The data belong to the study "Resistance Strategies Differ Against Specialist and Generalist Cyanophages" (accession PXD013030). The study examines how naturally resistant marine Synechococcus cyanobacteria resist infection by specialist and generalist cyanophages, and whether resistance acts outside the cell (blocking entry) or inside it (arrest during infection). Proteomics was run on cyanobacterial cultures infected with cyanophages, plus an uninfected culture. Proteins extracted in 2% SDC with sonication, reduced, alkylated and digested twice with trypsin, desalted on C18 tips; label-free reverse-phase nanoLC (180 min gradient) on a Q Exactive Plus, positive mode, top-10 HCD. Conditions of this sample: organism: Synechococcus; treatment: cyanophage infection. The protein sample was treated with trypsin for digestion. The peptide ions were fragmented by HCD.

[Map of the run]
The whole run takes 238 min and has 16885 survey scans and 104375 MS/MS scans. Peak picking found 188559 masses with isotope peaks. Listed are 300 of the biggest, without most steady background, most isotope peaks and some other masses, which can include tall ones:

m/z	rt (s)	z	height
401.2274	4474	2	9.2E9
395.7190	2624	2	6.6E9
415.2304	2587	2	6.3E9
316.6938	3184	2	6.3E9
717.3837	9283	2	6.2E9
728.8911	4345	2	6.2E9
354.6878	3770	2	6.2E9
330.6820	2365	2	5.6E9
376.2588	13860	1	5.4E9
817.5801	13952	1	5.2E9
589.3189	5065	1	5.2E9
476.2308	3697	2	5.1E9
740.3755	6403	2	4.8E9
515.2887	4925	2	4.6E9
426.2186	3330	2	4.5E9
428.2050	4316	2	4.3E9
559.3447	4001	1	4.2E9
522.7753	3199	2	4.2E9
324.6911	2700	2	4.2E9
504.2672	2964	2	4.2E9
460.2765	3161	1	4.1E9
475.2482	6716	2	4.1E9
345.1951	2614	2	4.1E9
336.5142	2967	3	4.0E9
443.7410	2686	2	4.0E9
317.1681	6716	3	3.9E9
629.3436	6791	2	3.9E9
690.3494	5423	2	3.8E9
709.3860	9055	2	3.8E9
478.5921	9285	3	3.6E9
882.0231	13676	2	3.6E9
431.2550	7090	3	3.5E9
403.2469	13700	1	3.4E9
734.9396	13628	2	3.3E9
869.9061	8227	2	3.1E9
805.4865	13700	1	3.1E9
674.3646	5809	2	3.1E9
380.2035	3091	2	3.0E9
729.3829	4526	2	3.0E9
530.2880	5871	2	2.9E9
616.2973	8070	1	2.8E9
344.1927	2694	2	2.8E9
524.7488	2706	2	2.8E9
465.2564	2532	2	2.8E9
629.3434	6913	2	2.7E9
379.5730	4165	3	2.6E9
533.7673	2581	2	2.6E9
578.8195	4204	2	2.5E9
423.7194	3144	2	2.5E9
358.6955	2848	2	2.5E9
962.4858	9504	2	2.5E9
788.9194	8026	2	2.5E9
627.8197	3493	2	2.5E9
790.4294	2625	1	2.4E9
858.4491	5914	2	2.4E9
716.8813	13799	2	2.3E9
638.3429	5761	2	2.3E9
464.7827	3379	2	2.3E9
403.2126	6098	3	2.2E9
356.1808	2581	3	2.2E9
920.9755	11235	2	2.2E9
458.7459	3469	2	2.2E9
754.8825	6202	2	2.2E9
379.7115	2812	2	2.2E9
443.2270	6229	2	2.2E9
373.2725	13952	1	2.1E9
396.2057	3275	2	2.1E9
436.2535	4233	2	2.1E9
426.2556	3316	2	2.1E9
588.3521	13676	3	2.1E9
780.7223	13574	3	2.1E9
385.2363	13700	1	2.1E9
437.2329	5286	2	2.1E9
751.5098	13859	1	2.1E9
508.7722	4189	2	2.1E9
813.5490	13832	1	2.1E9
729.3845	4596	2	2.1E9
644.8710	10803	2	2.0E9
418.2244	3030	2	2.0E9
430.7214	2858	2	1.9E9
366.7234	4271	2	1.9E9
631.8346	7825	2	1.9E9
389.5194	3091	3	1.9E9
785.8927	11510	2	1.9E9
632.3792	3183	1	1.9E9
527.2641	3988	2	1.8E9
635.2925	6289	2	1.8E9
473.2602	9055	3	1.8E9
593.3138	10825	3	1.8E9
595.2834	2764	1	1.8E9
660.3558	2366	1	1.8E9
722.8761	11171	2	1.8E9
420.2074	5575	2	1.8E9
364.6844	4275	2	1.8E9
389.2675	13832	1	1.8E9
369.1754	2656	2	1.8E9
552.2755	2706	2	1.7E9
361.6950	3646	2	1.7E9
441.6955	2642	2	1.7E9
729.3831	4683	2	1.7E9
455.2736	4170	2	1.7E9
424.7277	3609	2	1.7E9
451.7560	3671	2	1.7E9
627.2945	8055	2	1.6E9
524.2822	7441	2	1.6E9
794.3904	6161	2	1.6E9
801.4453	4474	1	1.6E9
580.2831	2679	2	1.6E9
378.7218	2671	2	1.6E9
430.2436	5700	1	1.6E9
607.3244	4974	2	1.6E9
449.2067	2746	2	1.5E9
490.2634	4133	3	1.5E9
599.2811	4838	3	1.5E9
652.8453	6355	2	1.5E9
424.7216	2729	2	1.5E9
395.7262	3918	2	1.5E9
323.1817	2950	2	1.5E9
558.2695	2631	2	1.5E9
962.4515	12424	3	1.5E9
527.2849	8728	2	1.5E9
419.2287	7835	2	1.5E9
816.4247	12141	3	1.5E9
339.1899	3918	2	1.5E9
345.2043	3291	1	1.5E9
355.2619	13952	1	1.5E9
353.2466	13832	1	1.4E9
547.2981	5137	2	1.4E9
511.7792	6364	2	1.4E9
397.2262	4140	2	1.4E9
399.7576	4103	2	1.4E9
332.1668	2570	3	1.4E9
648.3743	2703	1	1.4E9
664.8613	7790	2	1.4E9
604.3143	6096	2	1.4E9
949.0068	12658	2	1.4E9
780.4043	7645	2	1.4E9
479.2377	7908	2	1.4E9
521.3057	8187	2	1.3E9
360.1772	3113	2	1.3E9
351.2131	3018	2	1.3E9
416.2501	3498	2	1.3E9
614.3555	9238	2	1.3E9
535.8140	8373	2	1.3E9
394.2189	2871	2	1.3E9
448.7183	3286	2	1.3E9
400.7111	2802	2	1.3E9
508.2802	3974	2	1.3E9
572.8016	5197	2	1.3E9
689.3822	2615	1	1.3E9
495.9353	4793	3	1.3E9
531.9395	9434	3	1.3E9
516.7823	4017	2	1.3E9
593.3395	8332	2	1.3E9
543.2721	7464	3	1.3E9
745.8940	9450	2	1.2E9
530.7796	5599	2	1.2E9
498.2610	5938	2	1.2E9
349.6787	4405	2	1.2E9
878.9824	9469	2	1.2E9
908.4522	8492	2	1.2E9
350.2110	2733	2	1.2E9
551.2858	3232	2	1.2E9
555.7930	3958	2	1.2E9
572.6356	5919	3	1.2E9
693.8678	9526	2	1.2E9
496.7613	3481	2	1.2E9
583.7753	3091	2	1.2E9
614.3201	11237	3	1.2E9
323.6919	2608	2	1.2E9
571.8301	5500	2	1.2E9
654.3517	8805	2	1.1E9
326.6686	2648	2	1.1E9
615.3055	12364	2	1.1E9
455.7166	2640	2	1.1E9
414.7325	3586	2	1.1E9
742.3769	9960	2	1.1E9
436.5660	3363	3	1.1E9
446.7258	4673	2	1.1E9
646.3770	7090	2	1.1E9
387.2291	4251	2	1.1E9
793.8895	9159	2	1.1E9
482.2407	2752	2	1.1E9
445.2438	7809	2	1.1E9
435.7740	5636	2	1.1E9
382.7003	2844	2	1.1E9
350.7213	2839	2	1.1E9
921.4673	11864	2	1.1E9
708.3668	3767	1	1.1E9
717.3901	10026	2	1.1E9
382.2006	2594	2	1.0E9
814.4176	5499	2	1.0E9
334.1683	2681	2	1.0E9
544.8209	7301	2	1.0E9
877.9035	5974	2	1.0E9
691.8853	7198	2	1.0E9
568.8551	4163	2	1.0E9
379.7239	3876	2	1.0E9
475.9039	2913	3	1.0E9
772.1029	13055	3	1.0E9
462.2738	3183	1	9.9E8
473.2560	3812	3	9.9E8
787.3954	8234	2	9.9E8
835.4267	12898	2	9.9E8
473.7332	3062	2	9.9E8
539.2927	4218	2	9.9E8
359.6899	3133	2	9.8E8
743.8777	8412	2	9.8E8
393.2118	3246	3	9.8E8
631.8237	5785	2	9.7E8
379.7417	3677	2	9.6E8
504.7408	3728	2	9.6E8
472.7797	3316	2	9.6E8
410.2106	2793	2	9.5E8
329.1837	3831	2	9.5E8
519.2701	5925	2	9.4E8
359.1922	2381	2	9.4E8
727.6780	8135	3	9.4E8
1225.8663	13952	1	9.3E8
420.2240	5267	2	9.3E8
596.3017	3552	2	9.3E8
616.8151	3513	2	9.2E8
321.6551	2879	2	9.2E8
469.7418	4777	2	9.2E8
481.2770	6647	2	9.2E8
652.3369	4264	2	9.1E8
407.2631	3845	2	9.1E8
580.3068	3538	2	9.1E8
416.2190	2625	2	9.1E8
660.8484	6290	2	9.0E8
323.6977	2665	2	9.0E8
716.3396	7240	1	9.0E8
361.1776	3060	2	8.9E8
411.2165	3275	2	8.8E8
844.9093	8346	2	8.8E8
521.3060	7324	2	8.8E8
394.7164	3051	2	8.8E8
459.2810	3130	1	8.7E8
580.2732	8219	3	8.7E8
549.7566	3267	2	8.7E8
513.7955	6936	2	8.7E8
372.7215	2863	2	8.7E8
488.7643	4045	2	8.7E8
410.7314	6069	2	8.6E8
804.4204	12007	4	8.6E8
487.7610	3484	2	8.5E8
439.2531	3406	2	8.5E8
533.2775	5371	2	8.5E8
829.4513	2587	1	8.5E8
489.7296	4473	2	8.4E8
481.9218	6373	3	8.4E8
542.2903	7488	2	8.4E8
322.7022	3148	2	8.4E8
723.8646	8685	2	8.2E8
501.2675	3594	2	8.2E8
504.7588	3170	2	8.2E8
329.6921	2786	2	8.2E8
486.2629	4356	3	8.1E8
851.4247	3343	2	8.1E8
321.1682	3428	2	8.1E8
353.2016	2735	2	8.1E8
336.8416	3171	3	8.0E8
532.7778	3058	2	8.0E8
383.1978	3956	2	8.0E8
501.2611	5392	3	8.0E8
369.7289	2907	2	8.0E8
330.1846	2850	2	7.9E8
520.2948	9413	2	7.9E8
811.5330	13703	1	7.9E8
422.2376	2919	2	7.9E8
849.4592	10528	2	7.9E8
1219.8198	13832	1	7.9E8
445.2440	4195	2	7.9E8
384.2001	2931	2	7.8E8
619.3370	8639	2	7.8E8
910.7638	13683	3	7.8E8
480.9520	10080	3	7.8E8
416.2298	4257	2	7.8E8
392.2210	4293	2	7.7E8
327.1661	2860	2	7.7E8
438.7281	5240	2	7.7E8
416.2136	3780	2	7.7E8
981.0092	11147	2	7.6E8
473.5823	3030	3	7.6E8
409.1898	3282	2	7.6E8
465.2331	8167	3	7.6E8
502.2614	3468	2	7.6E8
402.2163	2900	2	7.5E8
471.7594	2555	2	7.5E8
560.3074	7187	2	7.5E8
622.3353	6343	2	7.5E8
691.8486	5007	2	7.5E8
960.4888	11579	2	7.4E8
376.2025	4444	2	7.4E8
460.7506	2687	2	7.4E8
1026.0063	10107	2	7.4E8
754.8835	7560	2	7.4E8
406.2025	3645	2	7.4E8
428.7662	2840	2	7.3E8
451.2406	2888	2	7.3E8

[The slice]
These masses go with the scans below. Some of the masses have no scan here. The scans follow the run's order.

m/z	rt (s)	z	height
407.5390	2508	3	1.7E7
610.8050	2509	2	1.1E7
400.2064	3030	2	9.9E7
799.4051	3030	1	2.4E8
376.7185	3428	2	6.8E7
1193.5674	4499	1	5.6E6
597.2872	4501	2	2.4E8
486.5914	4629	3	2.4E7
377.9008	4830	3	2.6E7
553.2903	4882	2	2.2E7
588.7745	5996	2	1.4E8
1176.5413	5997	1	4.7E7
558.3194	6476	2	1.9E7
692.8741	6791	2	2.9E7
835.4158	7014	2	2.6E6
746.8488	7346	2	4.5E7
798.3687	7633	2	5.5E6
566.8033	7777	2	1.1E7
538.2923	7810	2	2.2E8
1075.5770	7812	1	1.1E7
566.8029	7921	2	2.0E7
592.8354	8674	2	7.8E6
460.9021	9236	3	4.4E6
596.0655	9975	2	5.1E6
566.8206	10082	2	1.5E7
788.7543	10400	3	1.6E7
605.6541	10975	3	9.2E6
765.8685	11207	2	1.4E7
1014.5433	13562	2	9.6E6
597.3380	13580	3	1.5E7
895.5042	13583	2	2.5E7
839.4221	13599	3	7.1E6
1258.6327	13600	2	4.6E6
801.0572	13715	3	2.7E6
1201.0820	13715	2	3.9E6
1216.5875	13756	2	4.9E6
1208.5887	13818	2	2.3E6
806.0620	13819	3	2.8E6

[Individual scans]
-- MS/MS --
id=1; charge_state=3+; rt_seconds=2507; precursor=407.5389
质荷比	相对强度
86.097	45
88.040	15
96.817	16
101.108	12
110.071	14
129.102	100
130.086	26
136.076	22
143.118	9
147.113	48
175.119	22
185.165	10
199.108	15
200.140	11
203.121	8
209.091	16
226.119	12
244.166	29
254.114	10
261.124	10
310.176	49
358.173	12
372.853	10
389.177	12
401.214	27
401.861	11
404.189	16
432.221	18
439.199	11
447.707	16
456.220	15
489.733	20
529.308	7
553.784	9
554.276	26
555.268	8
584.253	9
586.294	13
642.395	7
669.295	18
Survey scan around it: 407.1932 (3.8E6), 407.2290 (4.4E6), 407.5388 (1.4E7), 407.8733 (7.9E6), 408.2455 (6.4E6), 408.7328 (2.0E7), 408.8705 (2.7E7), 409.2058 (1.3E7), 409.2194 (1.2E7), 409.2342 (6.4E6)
Ions assigned:
147.113	y1 +K
310.176	y2 +Y
432.221	y7^2
489.733	y8^2 +D
553.784	y9^2 +K
358.173	b3 +NKD
456.220	b8^2
129.102	y1-H2O
130.086	y1-NH3
226.119	b2-NH3
447.707	b8-NH3^2
401.861	precursor-NH3^3
88.040	imm. D
101.108	imm. K
136.076	imm. Y
Candidate: NKDQRPGDYK 0.99

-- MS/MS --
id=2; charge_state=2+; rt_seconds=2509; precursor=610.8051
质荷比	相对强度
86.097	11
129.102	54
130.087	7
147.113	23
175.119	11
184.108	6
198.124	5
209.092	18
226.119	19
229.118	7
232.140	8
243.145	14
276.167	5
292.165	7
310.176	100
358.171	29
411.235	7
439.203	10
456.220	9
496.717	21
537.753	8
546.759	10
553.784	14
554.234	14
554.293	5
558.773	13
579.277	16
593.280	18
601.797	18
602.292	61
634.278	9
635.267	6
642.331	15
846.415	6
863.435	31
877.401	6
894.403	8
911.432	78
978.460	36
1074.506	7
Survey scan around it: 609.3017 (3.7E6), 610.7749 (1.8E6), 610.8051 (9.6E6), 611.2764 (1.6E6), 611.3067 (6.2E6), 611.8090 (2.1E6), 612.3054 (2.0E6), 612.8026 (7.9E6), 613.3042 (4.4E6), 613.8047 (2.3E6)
The same neutral mass as scan 1, in a different charge state and at about the same time. Shared peaks include scan 1's b3, b8^2, y1, y2 and y9^2.
Ions assigned:
147.113	y1 +K
310.176	y2 +Y
579.277	y5 +PGD
863.435	y7 +QR
978.460	y8 +D
553.784	y9^2 +K
243.145	b2 +NK
358.171	b3 +D
642.331	b5 +QR
911.432	b8 +PGD
456.220	b8^2
537.753	b9^2 +Y
129.102	y1-H2O
130.087	y1-NH3
292.165	y2-H2O
846.415	y7-NH3
226.119	b2-NH3
894.403	b8-NH3
601.797	precursor-H2O^2
602.292	precursor-NH3^2
Candidate: NKDQRPGDYK 0.99

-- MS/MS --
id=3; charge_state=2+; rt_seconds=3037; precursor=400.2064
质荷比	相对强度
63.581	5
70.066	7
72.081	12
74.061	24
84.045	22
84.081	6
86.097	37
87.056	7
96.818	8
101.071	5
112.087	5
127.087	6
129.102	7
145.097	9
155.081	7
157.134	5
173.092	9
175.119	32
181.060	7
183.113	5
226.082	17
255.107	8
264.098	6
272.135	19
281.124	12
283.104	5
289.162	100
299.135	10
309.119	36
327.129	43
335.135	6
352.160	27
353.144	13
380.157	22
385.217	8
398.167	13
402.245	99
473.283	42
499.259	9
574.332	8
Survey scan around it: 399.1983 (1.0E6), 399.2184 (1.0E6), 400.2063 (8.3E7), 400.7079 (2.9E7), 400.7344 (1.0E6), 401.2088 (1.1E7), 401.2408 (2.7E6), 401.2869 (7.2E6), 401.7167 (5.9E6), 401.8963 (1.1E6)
Ions assigned:
175.119	y1 +R
289.162	y2 +N
402.245	y3 +I
473.283	y4 +A
574.332	y5 +T
226.082	b2 +[Gln->pyro-Glu]-QN
327.129	b3 +T
398.167	b4 +A
272.135	y2-NH3
385.217	y3-NH3
309.119	b3-H2O
380.157	b4-H2O
84.045	a1
299.135	a3
145.097	internal TA-CO
155.081	internal TA-H2O
173.092	internal TA
74.061	imm. T
86.097	imm. L/I
87.056	imm. N
101.071	imm. Q
112.087	imm. R-NH3
Candidate: [Gln->pyro-Glu]-QNTAINR 0.99

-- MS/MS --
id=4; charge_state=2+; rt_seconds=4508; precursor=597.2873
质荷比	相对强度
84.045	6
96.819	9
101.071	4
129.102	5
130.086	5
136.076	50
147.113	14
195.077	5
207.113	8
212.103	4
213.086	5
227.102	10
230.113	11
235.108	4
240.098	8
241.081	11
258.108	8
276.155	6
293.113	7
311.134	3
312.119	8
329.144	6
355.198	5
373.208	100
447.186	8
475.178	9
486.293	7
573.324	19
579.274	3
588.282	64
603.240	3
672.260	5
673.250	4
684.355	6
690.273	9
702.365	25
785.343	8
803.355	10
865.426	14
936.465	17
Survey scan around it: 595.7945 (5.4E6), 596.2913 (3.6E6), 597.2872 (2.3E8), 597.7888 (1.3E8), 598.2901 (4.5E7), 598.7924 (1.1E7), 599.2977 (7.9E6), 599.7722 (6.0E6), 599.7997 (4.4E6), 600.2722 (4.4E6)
Ions assigned:
147.113	y1 +K
276.155	y2 +E
373.208	y3 +P
486.293	y4 +I
573.324	y5 +S
702.365	y6 +E
865.426	y7 +Y
936.465	y8 +A
258.108	b2 +QE
329.144	b3 +A
129.102	y1-H2O
130.086	y1-NH3
355.198	y3-H2O
684.355	y6-H2O
240.098	b2-H2O
241.081	b2-NH3
311.134	b3-H2O
312.119	b3-NH3
475.178	b4-NH3
603.240	b5-H2O
690.273	b6-H2O
803.355	b7-H2O
101.071	a1
230.113	a2
588.282	precursor-H2O^2
207.113	internal AY-CO
227.102	internal PE
235.108	internal AY
293.113	internal YE
84.045	imm. E-H2O
136.076	imm. Y
Candidate: QEAYESIPEK 0.99

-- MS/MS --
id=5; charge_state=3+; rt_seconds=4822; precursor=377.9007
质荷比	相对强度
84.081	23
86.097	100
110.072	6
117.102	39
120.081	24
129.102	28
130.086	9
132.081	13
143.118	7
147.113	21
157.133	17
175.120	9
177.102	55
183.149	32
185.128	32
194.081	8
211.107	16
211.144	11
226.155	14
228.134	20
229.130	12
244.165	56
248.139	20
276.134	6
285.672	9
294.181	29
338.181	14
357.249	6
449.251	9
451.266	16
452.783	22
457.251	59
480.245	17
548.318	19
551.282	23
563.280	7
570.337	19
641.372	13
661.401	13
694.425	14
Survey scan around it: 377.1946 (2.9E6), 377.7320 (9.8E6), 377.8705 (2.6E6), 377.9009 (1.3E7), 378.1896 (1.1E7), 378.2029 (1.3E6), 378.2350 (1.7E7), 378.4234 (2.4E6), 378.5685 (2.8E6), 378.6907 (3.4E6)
Ions assigned:
147.113	y1 +K
244.165	y2 +P
357.249	y3 +I
694.425	y6 +THV
452.783	y8^2 +PI
228.134	b2 +VQ
129.102	y1-H2O
130.086	y1-NH3
226.155	y2-H2O
211.107	b2-NH3
338.181	internal THV
449.251	internal PITH
451.266	internal ITHV
548.318	internal PITHV
661.401	internal PITHVI
84.081	imm. K-NH3
86.097	imm. L/I
110.072	imm. H
Candidate: VQPITHVIPK 0.99

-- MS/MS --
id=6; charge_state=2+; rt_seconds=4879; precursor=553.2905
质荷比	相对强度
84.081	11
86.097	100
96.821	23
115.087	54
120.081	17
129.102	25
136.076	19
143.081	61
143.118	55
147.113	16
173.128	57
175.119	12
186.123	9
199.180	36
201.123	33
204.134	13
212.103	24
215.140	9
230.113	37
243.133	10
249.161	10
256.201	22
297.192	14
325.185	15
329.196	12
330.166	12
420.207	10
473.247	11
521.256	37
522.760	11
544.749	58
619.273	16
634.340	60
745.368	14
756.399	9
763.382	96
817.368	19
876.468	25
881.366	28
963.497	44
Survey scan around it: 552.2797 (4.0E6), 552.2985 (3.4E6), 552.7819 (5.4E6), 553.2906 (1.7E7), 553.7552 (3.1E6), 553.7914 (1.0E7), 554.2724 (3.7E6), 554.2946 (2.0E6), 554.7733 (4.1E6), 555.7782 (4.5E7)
Ions assigned:
147.113	y1 +K
204.134	y2 +G
420.207	y4 +S[Formyl]T
521.256	y5 +T
634.340	y6 +I
763.382	y7 +E
876.468	y8 +L
963.497	y9 +S
143.081	b2 +AA
230.113	b3 +S
129.102	y1-H2O
186.123	y2-H2O
745.368	y7-H2O
473.247	y9-H2O^2
212.103	b3-H2O
325.185	b4-H2O
115.087	a2
173.128	internal SL-CO
201.123	internal SL
215.140	internal IT
243.133	internal LE
330.166	internal SLE
84.081	imm. K-NH3
86.097	imm. L/I
Candidate: AASLEITS[Formyl]TGK 0.55; alternatively AASLEITST[Formyl]GK 0.35

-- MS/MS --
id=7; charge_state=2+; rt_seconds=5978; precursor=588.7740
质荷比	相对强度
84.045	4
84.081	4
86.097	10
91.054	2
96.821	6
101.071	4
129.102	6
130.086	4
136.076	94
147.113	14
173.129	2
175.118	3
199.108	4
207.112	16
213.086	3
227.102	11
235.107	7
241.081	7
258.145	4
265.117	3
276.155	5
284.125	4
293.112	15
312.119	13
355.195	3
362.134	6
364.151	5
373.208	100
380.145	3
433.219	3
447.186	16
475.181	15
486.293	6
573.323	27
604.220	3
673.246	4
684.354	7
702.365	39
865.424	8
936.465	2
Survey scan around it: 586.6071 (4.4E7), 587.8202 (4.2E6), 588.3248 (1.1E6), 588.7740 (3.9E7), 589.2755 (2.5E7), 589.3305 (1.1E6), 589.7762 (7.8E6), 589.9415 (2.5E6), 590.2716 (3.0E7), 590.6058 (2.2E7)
Relative to scan 4, this peptide measures about 17.03 Da lighter. Shared peaks include that scan's y1, y2, y3, y4, y5, y6, y7 and y8. Shifted by that mass: that scan's b2 to 241.081, b3 to 312.119.
Ions assigned:
147.113	y1 +K
276.155	y2 +E
373.208	y3 +P
486.293	y4 +I
573.323	y5 +S
702.365	y6 +E
865.424	y7 +Y
433.219	y7^2
936.465	y8 +A
241.081	b2 +[Gln->pyro-Glu]-QE
312.119	b3 +A
475.181	b4 +Y
604.220	b5 +E
129.102	y1-H2O
130.086	y1-NH3
258.145	y2-H2O
355.195	y3-H2O
684.354	y6-H2O
673.246	b6-H2O
84.045	a1
213.086	a2
284.125	a3
447.186	a4
199.108	internal PE-CO
207.112	internal AY-CO
227.102	internal PE
235.107	internal AY
265.117	internal YE-CO
293.112	internal YE
362.134	internal YES-H2O
364.151	internal EAY
380.145	internal YES
84.081	imm. K-NH3
86.097	imm. L/I
101.071	imm. Q
136.076	imm. Y
Candidate: [Gln->pyro-Glu]-QEAYESIPEK 0.99

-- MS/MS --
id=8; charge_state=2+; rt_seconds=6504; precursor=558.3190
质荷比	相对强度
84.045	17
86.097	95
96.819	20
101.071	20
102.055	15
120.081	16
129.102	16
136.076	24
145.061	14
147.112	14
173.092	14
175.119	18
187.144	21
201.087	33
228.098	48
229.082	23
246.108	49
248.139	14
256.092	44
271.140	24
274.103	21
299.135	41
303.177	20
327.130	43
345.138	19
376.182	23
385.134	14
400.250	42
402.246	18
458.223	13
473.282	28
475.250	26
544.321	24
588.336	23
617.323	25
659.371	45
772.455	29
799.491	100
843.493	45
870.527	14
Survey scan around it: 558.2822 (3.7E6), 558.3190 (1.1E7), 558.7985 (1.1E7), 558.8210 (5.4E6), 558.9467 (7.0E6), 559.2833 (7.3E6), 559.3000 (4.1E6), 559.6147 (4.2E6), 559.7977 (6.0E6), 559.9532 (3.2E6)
Ions assigned:
147.112	y1 +K
799.491	y7
400.250	y7^2
870.527	y8 +A
145.061	b2 +SG
246.108	b3 +T
129.102	y1-H2O
228.098	b3-H2O
299.135	b4-H2O
84.045	imm. E-H2O
86.097	imm. L/I
102.055	imm. E
Candidate: SGTAPLEVTLK 0.90
Probable second peptide in the scan: DTTTIVAEGNEAAVGAR (3+, m/z 558.95): y1 175.119, y3 303.177, y4 402.246, y5 473.282, y6 544.321

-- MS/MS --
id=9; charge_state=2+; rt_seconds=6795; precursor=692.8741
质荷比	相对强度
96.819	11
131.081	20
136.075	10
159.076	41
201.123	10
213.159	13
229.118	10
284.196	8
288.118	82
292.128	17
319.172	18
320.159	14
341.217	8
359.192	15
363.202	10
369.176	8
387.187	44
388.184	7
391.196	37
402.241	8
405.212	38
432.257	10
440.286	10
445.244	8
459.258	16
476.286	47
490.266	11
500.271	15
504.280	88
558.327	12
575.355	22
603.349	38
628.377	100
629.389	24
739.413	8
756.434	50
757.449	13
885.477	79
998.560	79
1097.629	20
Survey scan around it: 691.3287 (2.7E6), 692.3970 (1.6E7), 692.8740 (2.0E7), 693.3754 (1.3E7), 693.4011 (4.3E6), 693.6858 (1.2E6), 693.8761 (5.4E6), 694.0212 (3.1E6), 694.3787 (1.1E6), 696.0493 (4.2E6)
Ions assigned:
319.172	y3 +GSR
432.257	y4 +L
628.377	y6 +PV
756.434	y7 +Q
885.477	y8 +E
998.560	y9 +L
1097.629	y10 +V
159.076	b2 +SA
288.118	b3 +E
387.187	b4 +V
500.271	b5 +L
739.413	y7-NH3
369.176	b4-H2O
131.081	a2
359.192	a4
201.123	internal EV-CO
213.159	internal VL
229.118	internal EV
Candidate: SAEVLEQPVLGSR 0.99

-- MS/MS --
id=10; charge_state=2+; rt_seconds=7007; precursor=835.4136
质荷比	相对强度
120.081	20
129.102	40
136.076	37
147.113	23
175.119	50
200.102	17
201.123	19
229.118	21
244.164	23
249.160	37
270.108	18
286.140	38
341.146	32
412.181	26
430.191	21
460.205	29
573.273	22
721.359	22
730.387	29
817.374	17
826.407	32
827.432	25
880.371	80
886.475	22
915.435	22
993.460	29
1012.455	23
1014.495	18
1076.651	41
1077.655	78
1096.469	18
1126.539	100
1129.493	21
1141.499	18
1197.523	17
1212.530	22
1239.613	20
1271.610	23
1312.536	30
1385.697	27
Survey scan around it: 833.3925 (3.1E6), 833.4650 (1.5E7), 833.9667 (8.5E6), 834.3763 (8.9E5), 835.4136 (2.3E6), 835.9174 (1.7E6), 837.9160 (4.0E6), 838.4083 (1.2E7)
Ions assigned:
175.119	y1 +R
721.359	y14^2
229.118	b2 +LD
201.123	a2
826.407	precursor-H2O^2
Candidate: LDLSSGATHTWSAAPR 0.45; alternatively PGKEDGNKPGKEDGNK 0.10

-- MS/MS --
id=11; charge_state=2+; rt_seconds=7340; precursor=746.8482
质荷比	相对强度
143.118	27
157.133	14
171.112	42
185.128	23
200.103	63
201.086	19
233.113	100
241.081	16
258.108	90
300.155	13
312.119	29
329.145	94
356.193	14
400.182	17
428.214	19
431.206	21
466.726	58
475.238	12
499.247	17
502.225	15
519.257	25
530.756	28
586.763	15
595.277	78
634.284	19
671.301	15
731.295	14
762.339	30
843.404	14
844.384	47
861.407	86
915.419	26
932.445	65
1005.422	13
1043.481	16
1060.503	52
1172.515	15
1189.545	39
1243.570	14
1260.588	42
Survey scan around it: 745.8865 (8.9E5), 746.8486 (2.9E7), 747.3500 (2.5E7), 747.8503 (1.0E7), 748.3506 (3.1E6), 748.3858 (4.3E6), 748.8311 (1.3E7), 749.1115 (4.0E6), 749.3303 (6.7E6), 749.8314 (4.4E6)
Ions assigned:
233.113	y2 +VD
185.128	b2 +LA
356.193	b4 +GN
519.257	b5 +Y
634.284	b6 +D
762.339	b7 +Q
861.407	b8 +V
932.445	b9 +A
1060.503	b10 +Q
1189.545	b11 +E
1260.588	b12 +A
502.225	b5-NH3
843.404	b8-H2O
844.384	b8-NH3
915.419	b9-NH3
1043.481	b10-NH3
1172.515	b11-NH3
157.133	a2
143.118	internal VA-CO
171.112	internal VA
200.103	internal AQ
201.086	internal EA
258.108	internal QE
300.155	internal EAV
329.145	internal AQE
400.182	internal AQEA
428.214	internal VAQE
Candidate: LAGNYDQVAQEAVD 0.99

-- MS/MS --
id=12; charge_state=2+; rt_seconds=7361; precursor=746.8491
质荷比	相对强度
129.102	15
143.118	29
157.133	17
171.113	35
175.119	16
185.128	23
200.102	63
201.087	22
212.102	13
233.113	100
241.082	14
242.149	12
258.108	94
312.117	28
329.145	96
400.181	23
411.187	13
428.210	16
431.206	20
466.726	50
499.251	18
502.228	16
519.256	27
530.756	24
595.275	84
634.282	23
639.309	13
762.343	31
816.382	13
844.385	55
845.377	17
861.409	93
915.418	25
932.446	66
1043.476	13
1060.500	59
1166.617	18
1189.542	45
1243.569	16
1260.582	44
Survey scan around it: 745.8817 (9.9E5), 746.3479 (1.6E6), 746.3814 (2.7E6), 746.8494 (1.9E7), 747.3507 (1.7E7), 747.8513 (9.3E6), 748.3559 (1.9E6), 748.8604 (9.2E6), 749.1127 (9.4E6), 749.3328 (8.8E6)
The same precursor as scan 11 and at about the same time. The peaks in common include that scan's b6, b7, b8, b9, b10, b11, b12 and y2.
Ions assigned:
233.113	y2 +VD
185.128	b2 +LA
242.149	b3 +G
519.256	b5 +NY
634.282	b6 +D
762.343	b7 +Q
861.409	b8 +V
932.446	b9 +A
1060.500	b10 +Q
1189.542	b11 +E
1260.582	b12 +A
502.228	b5-NH3
844.385	b8-NH3
915.418	b9-NH3
1043.476	b10-NH3
157.133	a2
143.118	internal VA-CO
171.113	internal VA
200.102	internal AQ
201.087	internal EA
258.108	internal QE
329.145	internal AQE
400.181	internal AQEA
428.210	internal VAQE
Candidate: LAGNYDQVAQEAVD 0.99

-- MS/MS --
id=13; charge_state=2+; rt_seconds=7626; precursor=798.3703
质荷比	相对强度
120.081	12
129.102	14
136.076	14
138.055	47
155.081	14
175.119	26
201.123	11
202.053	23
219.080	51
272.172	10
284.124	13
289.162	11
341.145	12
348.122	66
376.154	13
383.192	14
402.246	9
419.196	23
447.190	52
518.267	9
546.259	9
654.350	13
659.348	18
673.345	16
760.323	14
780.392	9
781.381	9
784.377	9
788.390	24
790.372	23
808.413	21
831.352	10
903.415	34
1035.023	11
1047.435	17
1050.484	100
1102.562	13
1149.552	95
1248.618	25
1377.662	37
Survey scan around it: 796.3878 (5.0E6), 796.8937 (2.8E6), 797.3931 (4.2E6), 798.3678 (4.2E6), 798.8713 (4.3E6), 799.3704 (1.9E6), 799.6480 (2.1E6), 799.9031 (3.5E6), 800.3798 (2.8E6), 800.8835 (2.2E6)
Ions assigned:
175.119	y1 +R
289.162	y2 +N
402.246	y3 +L
659.348	y5 +QE
788.390	y6 +E
903.415	y7 +D
1050.484	y8 +F
1149.552	y9 +V
1248.618	y10 +V
1377.662	y11 +E
219.080	b2 +AM[Oxidation]
348.122	b3 +E
447.190	b4 +V
546.259	b5 +V
155.081	b2-CH4SO
284.124	b3-CH4SO
383.192	b4-CH4SO
1047.435	b9-H2O
419.196	a4
518.267	a5
376.154	internal M[Oxidation]EV
120.081	imm. F
Candidate: AM[Oxidation]EVVFDEQELNR 0.99

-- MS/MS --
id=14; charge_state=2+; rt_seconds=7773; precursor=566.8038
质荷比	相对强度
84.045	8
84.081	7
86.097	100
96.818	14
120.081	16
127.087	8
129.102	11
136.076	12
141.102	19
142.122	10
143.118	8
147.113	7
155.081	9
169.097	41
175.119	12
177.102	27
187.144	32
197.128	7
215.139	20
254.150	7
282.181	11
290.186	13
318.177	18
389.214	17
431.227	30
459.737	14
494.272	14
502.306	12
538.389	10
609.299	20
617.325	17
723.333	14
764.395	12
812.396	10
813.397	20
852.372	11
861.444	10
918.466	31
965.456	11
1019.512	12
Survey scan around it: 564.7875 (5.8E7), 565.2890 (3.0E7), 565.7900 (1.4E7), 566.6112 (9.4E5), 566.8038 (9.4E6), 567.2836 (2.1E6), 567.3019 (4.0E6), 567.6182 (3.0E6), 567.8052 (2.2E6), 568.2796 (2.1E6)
Ions assigned: none
Candidate: unknown

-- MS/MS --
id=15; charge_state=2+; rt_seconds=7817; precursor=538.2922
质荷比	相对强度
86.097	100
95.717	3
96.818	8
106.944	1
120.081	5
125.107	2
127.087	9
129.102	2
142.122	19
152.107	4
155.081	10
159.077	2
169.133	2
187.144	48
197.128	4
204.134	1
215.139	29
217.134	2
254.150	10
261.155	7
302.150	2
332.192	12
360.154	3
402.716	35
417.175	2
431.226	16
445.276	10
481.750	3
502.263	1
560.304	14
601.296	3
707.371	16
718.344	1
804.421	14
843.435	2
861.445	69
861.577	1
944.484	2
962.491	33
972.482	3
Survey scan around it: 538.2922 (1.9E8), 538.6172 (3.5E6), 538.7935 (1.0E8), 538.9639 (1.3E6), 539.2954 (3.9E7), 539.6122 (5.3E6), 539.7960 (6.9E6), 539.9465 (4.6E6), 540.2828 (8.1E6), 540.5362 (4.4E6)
Ions assigned:
204.134	y2 +GK
261.155	y3 +G
332.192	y4 +A
445.276	y5 +L
560.304	y6 +D
707.371	y7 +F
804.421	y8 +P
402.716	y8^2
861.445	y9 +G
431.226	y9^2
962.491	y10 +T
481.750	y10^2
215.139	b2 +IT
129.102	y1-H2O
843.435	y9-H2O
944.484	y10-H2O
197.128	b2-H2O
254.150	b3-H2O
187.144	a2
127.087	internal GP-CO
155.081	internal GP
159.077	internal TG
302.150	internal GPF
360.154	internal PFD
417.175	internal GPFD
601.296	internal PFDLAG
86.097	imm. L/I
120.081	imm. F
Candidate: ITGPFDLAGGK 0.99

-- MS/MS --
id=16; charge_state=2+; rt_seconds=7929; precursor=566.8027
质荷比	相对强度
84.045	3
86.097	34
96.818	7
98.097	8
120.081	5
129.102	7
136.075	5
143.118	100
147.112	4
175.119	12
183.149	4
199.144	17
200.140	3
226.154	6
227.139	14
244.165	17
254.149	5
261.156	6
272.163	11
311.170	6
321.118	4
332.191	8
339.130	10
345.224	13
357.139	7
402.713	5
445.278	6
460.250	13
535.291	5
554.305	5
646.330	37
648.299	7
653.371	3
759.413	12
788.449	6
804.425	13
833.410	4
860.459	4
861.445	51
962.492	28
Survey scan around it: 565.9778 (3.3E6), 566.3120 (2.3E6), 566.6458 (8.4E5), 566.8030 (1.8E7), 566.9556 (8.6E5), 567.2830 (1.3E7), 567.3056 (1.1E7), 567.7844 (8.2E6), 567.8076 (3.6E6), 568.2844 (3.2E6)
Against scan 15, the neutral mass is about 57.02 Da heavier. The peaks in common include that scan's y3, y4, y5, y8, y8^2, y9 and y10. Moved by the same mass: scan 15's b2 to 272.163.
Ions assigned:
147.112	y1 +K
261.156	y3 +GG
332.191	y4 +A
445.278	y5 +L
804.425	y8 +PFD
402.713	y8^2
861.445	y9 +G
962.492	y10 +T
272.163	b2 +[Carbamidomethyl]-IT
129.102	y1-H2O
254.149	b2-H2O
311.170	b3-H2O
143.118	a1
244.165	a2
86.097	imm. L/I
120.081	imm. F
Candidate: [Carbamidomethyl]-ITGPFDLAGGK 0.85

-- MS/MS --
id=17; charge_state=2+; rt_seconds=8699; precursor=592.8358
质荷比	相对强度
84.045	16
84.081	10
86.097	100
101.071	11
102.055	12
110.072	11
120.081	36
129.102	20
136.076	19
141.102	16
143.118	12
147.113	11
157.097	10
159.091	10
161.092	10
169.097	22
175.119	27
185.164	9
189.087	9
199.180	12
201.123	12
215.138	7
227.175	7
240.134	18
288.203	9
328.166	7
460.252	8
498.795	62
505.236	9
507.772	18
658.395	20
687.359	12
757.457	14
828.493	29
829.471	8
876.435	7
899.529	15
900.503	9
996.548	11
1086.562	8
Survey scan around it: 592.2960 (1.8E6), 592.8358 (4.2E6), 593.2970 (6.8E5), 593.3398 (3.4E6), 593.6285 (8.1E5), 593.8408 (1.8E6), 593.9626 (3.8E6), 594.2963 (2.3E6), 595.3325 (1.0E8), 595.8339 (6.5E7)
Ions assigned:
175.119	y1 +R
288.203	y2 +L
757.457	y6
828.493	y7 +A
899.529	y8 +A
498.795	y9^2 +P
189.087	b2 +TS
161.092	a2
141.102	internal PA-CO
169.097	internal PA
199.180	internal LL-CO
227.175	internal LL
240.134	internal PAA
84.045	imm. E-H2O
86.097	imm. L/I
101.071	imm. Q
102.055	imm. E
Candidate: TSPAAVEQLLR 0.99

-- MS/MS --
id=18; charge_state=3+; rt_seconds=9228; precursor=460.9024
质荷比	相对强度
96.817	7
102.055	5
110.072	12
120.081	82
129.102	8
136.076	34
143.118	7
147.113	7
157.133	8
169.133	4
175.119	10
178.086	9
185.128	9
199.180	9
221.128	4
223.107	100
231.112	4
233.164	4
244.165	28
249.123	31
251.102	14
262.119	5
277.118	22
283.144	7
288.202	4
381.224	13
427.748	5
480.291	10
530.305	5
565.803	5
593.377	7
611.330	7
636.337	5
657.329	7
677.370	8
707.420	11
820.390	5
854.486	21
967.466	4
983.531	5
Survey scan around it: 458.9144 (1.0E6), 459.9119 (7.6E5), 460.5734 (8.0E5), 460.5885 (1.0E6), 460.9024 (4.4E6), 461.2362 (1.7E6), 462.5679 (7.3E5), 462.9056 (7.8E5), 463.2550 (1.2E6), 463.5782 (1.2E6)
Ions assigned:
147.113	y1 +K
244.165	y2 +P
381.224	y3 +H
480.291	y4 +V
593.377	y5 +L
707.420	y6 +N
854.486	y7 +F
427.748	y7^2
983.531	y8 +E
565.803	y9^2 +F
251.102	b2 +SY
129.102	y1-H2O
223.107	a2
249.123	internal FE-CO
262.119	internal FN
277.118	internal FE
102.055	imm. E
110.072	imm. H
120.081	imm. F
136.076	imm. Y
Candidate: SYFEFNLVHPK 0.99

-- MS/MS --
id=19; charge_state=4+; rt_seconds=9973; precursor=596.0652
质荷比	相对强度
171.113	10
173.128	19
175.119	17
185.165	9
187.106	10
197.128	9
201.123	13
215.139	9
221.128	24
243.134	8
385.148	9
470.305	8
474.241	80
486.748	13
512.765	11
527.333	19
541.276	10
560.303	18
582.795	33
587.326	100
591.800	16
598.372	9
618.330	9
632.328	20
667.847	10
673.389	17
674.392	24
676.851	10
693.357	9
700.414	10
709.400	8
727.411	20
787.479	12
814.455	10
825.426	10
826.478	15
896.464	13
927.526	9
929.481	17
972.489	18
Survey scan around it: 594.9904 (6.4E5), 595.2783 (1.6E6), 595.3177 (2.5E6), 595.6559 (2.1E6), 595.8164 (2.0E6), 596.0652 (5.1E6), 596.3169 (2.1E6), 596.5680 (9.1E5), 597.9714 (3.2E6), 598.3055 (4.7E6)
Ions assigned:
175.119	y1 +R
474.241	y4 +GQN
587.326	y5 +L
700.414	y6 +I
814.455	y7 +N
929.481	y8 +D
825.426	b8
896.464	b9 +A
512.765	b10^2 +Q
541.276	b11^2 +G
591.800	b12^2 +T
676.851	b14^2 +VA
197.128	b2-CH4SO
582.795	b12-H2O^2
632.328	b13-H2O^2
667.847	b14-H2O^2
171.113	internal VA
173.128	internal TV-CO
201.123	internal TV
Candidate: LM[Oxidation]LAHTAAAQGTVAVDNILGQNR as its M+1 isotope 0.90; alternatively LMLAH[Oxidation]TAAAQGTVAVDNILGQNR as its M+1 isotope 0.10

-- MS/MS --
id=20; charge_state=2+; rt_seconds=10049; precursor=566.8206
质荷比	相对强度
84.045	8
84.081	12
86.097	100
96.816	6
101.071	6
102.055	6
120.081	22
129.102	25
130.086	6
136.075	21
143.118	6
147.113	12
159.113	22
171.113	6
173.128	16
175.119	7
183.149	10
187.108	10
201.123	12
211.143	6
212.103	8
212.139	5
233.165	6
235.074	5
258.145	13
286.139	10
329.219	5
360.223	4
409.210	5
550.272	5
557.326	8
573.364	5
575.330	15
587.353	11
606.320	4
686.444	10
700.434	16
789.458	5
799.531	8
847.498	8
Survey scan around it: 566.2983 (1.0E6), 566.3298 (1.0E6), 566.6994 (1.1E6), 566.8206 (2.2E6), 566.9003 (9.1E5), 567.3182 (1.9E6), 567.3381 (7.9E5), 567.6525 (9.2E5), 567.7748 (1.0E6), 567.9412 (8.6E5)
Ions assigned:
147.113	y1 +K
360.223	y3 +NV
587.353	y5 +NL
700.434	y6 +L
847.498	y7 +F
286.139	b3 +GDL
129.102	y1-H2O
130.086	y1-NH3
258.145	a3
84.081	imm. K-NH3
86.097	imm. L/I
120.081	imm. F
Candidate: GDLFLNLNVK 0.99

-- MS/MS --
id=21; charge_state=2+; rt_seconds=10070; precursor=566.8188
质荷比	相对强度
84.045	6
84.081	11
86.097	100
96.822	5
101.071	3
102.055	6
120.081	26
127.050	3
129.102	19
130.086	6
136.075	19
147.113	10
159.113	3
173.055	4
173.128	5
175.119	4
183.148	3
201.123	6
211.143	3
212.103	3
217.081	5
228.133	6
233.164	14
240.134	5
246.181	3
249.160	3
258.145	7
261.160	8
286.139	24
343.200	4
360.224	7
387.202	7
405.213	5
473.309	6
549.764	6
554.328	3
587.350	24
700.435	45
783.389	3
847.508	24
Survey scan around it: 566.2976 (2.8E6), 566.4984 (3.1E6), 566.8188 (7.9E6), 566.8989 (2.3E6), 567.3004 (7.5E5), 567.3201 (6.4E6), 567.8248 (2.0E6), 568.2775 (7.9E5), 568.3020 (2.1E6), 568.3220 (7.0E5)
The same precursor as scan 20 and at about the same time. Recurring here: that scan's b3, y1, y3, y5, y6 and y7.
Ions assigned:
147.113	y1 +K
246.181	y2 +V
360.224	y3 +N
473.309	y4 +L
587.350	y5 +N
700.435	y6 +L
847.508	y7 +F
173.055	b2 +GD
286.139	b3 +L
129.102	y1-H2O
130.086	y1-NH3
343.200	y3-NH3
258.145	a3
228.133	internal LN
233.164	internal LF-CO
261.160	internal LF
84.081	imm. K-NH3
86.097	imm. L/I
120.081	imm. F
Candidate: GDLFLNLNVK 0.99

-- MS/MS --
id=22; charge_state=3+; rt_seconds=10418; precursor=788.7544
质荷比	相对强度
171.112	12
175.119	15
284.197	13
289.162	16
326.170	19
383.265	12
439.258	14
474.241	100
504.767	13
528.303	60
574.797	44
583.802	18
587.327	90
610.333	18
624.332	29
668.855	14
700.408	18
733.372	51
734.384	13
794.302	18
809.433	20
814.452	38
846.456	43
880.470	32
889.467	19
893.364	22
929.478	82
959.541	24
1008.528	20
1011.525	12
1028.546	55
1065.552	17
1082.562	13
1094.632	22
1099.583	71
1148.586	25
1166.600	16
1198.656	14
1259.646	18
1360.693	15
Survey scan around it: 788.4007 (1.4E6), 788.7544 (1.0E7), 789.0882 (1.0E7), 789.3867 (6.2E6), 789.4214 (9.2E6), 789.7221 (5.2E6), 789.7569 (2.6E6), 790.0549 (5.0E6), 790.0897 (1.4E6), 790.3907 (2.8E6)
Ions assigned:
175.119	y1 +R
289.162	y2 +N
474.241	y4 +GQ
587.327	y5 +L
700.408	y6 +I
814.452	y7 +N
929.478	y8 +D
1028.546	y9 +V
1099.583	y10 +A
1198.656	y11 +V
809.433	b8
880.470	b9 +A
1008.528	b10 +Q
504.767	b10^2
1065.552	b11 +G
1166.600	b12 +T
583.802	b12^2
668.855	b14^2 +VA
889.467	b18^2
1011.525	y9-NH3
1082.562	y10-NH3
734.384	y14-NH3^2
1148.586	b12-H2O
574.797	b12-H2O^2
624.332	b13-H2O^2
171.112	internal VA
284.197	internal ILG
Candidate: LMLAHTAAAQGTVAVDNILGQNR 0.99

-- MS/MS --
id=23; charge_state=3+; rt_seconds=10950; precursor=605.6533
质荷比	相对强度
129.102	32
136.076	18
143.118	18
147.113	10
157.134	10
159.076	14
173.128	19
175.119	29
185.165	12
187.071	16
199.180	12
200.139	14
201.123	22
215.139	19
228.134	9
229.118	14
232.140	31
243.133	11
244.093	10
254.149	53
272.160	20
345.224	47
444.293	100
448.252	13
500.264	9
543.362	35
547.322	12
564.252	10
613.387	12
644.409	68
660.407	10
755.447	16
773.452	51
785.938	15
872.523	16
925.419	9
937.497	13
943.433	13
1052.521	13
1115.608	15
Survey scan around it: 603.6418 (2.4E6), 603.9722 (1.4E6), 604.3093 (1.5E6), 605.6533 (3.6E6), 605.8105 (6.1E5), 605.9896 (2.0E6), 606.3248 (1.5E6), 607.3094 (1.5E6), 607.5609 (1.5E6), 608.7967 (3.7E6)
Ions assigned:
175.119	y1 +R
232.140	y2 +G
345.224	y3 +L
444.293	y4 +V
543.362	y5 +V
644.409	y6 +T
773.452	y7 +E
872.523	y8 +V
1115.608	y11 +GGE
159.076	b2 +GT
272.160	b3 +L
943.433	b10
755.447	y7-H2O
254.149	b3-H2O
925.419	b10-H2O
173.128	internal TV-CO
187.071	internal DA
201.123	internal TV
215.139	internal TL
229.118	internal ID
244.093	internal EGG
Candidate: GTLIDAEGGEVETVVLGR 0.99

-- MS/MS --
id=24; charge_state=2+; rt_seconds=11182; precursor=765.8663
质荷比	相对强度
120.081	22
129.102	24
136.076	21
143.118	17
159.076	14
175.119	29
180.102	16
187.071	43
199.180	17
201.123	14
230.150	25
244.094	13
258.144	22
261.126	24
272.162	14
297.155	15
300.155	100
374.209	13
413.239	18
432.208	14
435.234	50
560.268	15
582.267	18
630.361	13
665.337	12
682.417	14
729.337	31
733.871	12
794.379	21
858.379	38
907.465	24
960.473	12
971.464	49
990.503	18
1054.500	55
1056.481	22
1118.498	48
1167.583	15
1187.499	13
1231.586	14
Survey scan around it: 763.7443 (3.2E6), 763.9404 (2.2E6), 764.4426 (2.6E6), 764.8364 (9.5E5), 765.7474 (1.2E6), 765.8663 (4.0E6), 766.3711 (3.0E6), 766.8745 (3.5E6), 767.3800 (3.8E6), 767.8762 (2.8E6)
Ions assigned:
175.119	y1 +R
435.234	y3 +PY
582.267	y4 +M[Oxidation]
729.337	y5 +F
858.379	y6 +E
971.464	y7 +L
1118.498	y8 +M[Oxidation]
1231.586	y9 +I
187.071	b2 +DA
300.155	b3 +L
413.239	b4 +I
665.337	y5-CH4SO
794.379	y6-CH4SO
907.465	y7-CH4SO
1054.500	y8-CH4SO
1167.583	y9-CH4SO
159.076	a2
272.162	a3
733.871	precursor-CH4SO^2
261.126	internal IM[Oxidation]
374.209	internal LIM[Oxidation]
120.081	imm. F
136.076	imm. Y
Candidate: DALIM[Oxidation]LEFM[Oxidation]PYR 0.99

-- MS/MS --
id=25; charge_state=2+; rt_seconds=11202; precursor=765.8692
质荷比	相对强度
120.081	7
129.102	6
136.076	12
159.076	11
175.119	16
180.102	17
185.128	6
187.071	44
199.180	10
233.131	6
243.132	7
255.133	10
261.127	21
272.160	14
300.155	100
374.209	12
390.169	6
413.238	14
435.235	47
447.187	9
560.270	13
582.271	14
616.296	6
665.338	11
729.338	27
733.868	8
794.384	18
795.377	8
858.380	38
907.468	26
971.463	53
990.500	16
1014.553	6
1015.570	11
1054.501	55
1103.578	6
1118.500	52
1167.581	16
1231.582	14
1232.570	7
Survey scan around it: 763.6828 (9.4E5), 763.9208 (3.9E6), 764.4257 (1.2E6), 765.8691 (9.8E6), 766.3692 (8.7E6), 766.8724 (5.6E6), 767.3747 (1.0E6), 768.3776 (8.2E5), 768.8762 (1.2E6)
Same precursor as scan 24 and at about the same time. Shared peaks include scan 24's y1, y3, y4, y5, y6, y7, y8 and y9.
Ions assigned:
175.119	y1 +R
435.235	y3 +PY
582.271	y4 +M[Oxidation]
729.338	y5 +F
858.380	y6 +E
971.463	y7 +L
1118.500	y8 +M[Oxidation]
1231.582	y9 +I
616.296	y9^2
187.071	b2 +DA
300.155	b3 +L
413.238	b4 +I
560.270	b5 +M[Oxidation]
665.338	y5-CH4SO
794.384	y6-CH4SO
907.468	y7-CH4SO
1054.501	y8-CH4SO
1167.581	y9-CH4SO
159.076	a2
272.160	a3
733.868	precursor-CH4SO^2
185.128	internal AL
233.131	internal IM[Oxidation]-CO
243.132	internal LE
261.127	internal IM[Oxidation]
374.209	internal LIM[Oxidation]
390.169	internal M[Oxidation]LE
120.081	imm. F
136.076	imm. Y
Candidate: DALIM[Oxidation]LEFM[Oxidation]PYR 0.99

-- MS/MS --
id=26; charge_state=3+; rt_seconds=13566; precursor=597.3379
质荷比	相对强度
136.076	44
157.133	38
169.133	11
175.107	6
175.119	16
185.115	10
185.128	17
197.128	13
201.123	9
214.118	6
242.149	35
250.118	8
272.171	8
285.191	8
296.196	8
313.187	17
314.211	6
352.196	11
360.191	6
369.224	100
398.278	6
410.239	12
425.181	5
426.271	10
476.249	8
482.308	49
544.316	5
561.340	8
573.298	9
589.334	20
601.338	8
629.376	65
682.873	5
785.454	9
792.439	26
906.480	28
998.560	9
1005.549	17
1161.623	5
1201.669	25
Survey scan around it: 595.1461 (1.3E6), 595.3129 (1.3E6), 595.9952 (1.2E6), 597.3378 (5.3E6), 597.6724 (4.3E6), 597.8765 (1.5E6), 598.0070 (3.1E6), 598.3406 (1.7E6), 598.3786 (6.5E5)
Ions assigned:
175.119	y1 +R
272.171	y2 +P
369.224	y3 +P
185.115	y3^2
482.308	y4 +I
629.376	y5 +F
792.439	y6 +Y
906.480	y7 +N
1005.549	y8 +V
1201.669	y10 +PV
601.338	y10^2
682.873	y11^2 +Y
185.128	b2 +AL
242.149	b3 +G
313.187	b4 +A
426.271	b5 +L
589.334	b6 +Y
785.454	b8 +PV
998.560	b10 +VN
1161.623	b11 +Y
352.196	y3-NH3
157.133	a2
285.191	a4
398.278	a5
561.340	a6
169.133	internal PV-CO
197.128	internal PV
214.118	internal VN
296.196	internal PVV
360.191	internal YPV
410.239	internal PVVN
425.181	internal NYF
476.249	internal VVNY
573.298	internal PVVNY
136.076	imm. Y
Candidate: ALGALYPVVNYFIPPR 0.99

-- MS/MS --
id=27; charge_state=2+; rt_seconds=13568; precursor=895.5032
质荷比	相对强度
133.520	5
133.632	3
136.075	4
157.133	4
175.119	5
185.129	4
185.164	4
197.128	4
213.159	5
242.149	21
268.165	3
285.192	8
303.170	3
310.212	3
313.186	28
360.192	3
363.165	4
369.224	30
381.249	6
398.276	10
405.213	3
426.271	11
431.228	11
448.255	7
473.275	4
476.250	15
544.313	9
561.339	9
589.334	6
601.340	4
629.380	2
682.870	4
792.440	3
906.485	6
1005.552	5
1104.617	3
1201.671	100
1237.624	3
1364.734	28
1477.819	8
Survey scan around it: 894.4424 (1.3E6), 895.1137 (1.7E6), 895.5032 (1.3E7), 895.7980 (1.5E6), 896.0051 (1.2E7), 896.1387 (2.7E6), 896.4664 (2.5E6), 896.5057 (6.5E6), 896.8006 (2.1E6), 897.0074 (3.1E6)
Same neutral mass as scan 26, in a different charge state and at about the same time. Shared peaks include scan 26's y3, y5, y6, y7, y8, y10, y10^2 and y11^2.
Ions assigned:
175.119	y1 +R
369.224	y3 +PP
629.380	y5 +FI
792.440	y6 +Y
906.485	y7 +N
1005.552	y8 +V
1104.617	y9 +V
1201.671	y10 +P
601.340	y10^2
1364.734	y11 +Y
682.870	y11^2
1477.819	y12 +L
185.129	b2 +AL
242.149	b3 +G
313.186	b4 +A
426.271	b5 +L
589.334	b6 +Y
157.133	a2
285.192	a4
398.276	a5
561.339	a6
197.128	internal PV
360.192	internal YPV
405.213	internal GALY
473.275	internal LYPV
476.250	internal VVNY
136.075	imm. Y
Candidate: ALGALYPVVNYFIPPR 0.99

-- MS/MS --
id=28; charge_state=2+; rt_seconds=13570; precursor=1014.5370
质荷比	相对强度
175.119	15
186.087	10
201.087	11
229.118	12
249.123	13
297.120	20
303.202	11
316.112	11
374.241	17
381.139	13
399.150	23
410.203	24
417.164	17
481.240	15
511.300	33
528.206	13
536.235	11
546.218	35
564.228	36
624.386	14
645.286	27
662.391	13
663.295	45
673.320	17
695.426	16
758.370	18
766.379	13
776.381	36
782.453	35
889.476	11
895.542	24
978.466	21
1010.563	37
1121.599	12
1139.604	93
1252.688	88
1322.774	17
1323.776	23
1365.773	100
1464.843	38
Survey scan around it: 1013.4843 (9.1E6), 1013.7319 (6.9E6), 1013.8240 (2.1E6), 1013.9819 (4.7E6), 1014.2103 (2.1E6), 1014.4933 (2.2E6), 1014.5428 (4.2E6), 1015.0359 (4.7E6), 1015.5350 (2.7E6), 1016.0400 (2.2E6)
Ions assigned:
303.202	y3 +GVK
374.241	y4 +A
511.300	y5 +H
624.386	y6 +L
695.426	y7 +A
782.453	y8 +S
895.542	y9 +L
1010.563	y10 +D
1139.604	y11 +E
1252.688	y12 +I
1365.773	y13 +L
1464.843	y14 +V
201.087	b2 +EA
316.112	b3 +D
417.164	b4 +T
564.228	b5 +F
663.295	b6 +V
776.381	b7 +L
889.476	b8 +I
1121.599	y11-H2O
399.150	b4-H2O
546.218	b5-H2O
645.286	b6-H2O
758.370	b7-H2O
536.235	a5
229.118	internal DL
249.123	internal TF
Candidate: EADTFVLIEDLSALHAGVK 0.99

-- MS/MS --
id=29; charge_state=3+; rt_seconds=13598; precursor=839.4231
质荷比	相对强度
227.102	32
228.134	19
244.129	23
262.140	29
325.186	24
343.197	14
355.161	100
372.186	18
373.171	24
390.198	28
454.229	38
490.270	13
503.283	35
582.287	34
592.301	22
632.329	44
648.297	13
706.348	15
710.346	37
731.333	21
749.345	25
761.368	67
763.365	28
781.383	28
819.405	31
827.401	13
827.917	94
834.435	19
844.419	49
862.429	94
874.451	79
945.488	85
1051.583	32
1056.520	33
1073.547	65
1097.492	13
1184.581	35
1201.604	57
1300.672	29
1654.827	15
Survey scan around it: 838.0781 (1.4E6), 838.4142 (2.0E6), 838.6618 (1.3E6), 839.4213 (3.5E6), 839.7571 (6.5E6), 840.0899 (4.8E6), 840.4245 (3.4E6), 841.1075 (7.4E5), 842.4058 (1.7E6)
Ions assigned:
262.140	y2 +DK
390.198	y3 +Q
503.283	y4 +L
632.329	y5 +E
761.368	y6 +E
874.451	y7 +L
945.488	y8 +A
1073.547	y9 +Q
1201.604	y10 +Q
1300.672	y11 +V
1654.827	y14 +PEQ
827.917	y14^2
343.197	b3 +ITQ
490.270	b4 +F
763.365	b7 +TDG
862.429	b8 +V
244.129	y2-H2O
372.186	y3-H2O
373.171	y3-NH3
1056.520	y9-NH3
1184.581	y10-NH3
592.301	y10-H2O^2
819.405	y14-NH3^2
325.186	b3-H2O
844.419	b8-H2O
834.435	a8
227.102	internal PE
228.134	internal QV
355.161	internal PEQ
454.229	internal VPEQ
582.287	internal PEQVQ
710.346	internal PEQVQQ
Candidate: ITQFTDGVPEQVQQALEELQDK 0.99

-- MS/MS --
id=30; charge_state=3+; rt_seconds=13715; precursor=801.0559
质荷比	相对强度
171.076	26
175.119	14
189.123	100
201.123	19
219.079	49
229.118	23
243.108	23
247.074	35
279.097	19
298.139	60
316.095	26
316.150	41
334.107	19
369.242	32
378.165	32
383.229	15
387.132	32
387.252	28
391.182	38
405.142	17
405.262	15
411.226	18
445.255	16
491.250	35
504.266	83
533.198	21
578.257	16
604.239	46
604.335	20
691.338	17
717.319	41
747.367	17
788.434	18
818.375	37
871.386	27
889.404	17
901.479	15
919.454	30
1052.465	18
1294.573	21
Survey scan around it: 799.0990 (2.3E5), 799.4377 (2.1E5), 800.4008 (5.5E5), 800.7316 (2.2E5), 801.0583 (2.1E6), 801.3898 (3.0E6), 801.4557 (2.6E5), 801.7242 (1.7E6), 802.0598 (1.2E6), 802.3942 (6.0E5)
Ions assigned:
189.123	y2 +LG
391.182	y4 +N[Deamidated]S
504.266	y5 +I
247.074	b2 +DM
334.107	b3 +S
405.142	b4 +A
533.198	b5 +Q
604.239	b6 +A
717.319	b7 +L
818.375	b8 +T
889.404	b9 +A
1052.465	b10 +Y
1294.573	b12 +NQ
316.095	b3-H2O
387.132	b4-H2O
871.386	b9-H2O
219.079	a2
201.123	internal SL
229.118	internal LD
243.108	internal NQ
279.097	internal DY
298.139	internal IN[Deamidated]S-H2O
316.150	internal IN[Deamidated]S
378.165	internal DYV
491.250	internal LDYV
Candidate: DMSAQALTAYNQLLDYVIN[Deamidated]SLG 0.90

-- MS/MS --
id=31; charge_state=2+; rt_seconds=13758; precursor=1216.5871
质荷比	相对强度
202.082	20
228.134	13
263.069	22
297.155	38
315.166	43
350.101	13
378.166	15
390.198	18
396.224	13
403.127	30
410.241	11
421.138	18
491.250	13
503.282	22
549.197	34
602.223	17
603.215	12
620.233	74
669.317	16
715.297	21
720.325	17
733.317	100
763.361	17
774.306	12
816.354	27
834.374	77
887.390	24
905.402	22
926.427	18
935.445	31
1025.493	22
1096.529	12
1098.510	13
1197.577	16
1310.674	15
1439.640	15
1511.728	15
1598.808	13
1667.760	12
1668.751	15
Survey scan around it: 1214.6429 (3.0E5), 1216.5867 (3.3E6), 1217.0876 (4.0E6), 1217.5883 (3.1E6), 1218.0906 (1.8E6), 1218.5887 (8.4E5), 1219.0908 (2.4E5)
Ions assigned:
390.198	y4
503.282	y5 +I
1439.640	b13
1667.760	b15 +LD
1668.751	b15 isotope
Candidate: DM[Dioxidation]SAQALTAYNQLLDYVINSLG 0.30

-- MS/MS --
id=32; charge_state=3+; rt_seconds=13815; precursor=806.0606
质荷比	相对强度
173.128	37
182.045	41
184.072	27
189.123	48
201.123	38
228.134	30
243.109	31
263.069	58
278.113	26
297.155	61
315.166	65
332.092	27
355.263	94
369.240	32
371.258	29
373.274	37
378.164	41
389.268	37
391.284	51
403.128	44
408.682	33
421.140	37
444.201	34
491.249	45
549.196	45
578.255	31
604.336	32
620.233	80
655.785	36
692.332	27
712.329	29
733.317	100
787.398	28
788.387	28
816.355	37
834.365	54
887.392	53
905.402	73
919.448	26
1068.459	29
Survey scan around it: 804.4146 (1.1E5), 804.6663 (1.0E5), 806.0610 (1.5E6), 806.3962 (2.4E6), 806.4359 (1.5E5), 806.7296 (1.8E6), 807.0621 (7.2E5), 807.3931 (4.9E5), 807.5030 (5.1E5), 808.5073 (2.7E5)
Ions assigned:
189.123	y2 +LG
263.069	b2 +DM[Oxidation]
421.140	b4 +SA
549.196	b5 +Q
620.233	b6 +A
733.317	b7 +L
834.365	b8 +T
905.402	b9 +A
1068.459	b10 +Y
332.092	b3-H2O
403.128	b4-H2O
816.355	b8-H2O
887.392	b9-H2O
297.155	internal INS-H2O
315.166	internal INS
378.164	internal DYV
491.249	internal LDYV
Candidate: DM[Oxidation]SAQALTAYNQLLDYVINSLG 0.90

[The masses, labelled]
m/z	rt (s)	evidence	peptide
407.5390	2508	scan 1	NKDQRPGDYK
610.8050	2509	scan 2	NKDQRPGDYK
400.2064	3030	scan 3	[Gln->pyro-Glu]-QNTAINR
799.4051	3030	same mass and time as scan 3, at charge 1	[Gln->pyro-Glu]-QNTAINR
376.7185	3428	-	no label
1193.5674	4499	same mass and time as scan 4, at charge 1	QEAYESIPEK
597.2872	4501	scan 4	QEAYESIPEK
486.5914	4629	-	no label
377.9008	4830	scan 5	VQPITHVIPK
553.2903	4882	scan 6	AASLEITS[Formyl]TGK (site uncertain)
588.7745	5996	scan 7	[Gln->pyro-Glu]-QEAYESIPEK
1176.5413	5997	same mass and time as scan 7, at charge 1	[Gln->pyro-Glu]-QEAYESIPEK
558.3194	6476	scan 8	SGTAPLEVTLK
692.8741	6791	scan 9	SAEVLEQPVLGSR
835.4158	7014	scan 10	LDLSSGATHTWSAAPR (only a guess)
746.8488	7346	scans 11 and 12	LAGNYDQVAQEAVD
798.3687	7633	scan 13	AM[Oxidation]EVVFDEQELNR
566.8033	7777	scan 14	no label
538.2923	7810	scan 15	ITGPFDLAGGK
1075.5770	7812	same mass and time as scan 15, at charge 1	ITGPFDLAGGK
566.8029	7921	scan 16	[Carbamidomethyl]-ITGPFDLAGGK
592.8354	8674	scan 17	TSPAAVEQLLR
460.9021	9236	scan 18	SYFEFNLVHPK
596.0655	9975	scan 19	LM[Oxidation]LAHTAAAQGTVAVDNILGQNR as its M+1 isotope (site uncertain)
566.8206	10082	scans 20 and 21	GDLFLNLNVK
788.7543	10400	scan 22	LMLAHTAAAQGTVAVDNILGQNR
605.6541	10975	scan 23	GTLIDAEGGEVETVVLGR
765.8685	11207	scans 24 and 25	DALIM[Oxidation]LEFM[Oxidation]PYR
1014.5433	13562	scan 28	EADTFVLIEDLSALHAGVK
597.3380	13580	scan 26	ALGALYPVVNYFIPPR
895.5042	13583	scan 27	ALGALYPVVNYFIPPR
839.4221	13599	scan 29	ITQFTDGVPEQVQQALEELQDK
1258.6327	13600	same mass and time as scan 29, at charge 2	ITQFTDGVPEQVQQALEELQDK
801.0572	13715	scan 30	DMSAQALTAYNQLLDYVIN[Deamidated]SLG
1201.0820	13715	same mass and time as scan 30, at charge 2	DMSAQALTAYNQLLDYVIN[Deamidated]SLG
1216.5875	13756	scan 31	DM[Dioxidation]SAQALTAYNQLLDYVINSLG (only a guess)
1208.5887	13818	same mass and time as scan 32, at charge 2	DM[Oxidation]SAQALTAYNQLLDYVINSLG
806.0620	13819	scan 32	DM[Oxidation]SAQALTAYNQLLDYVINSLG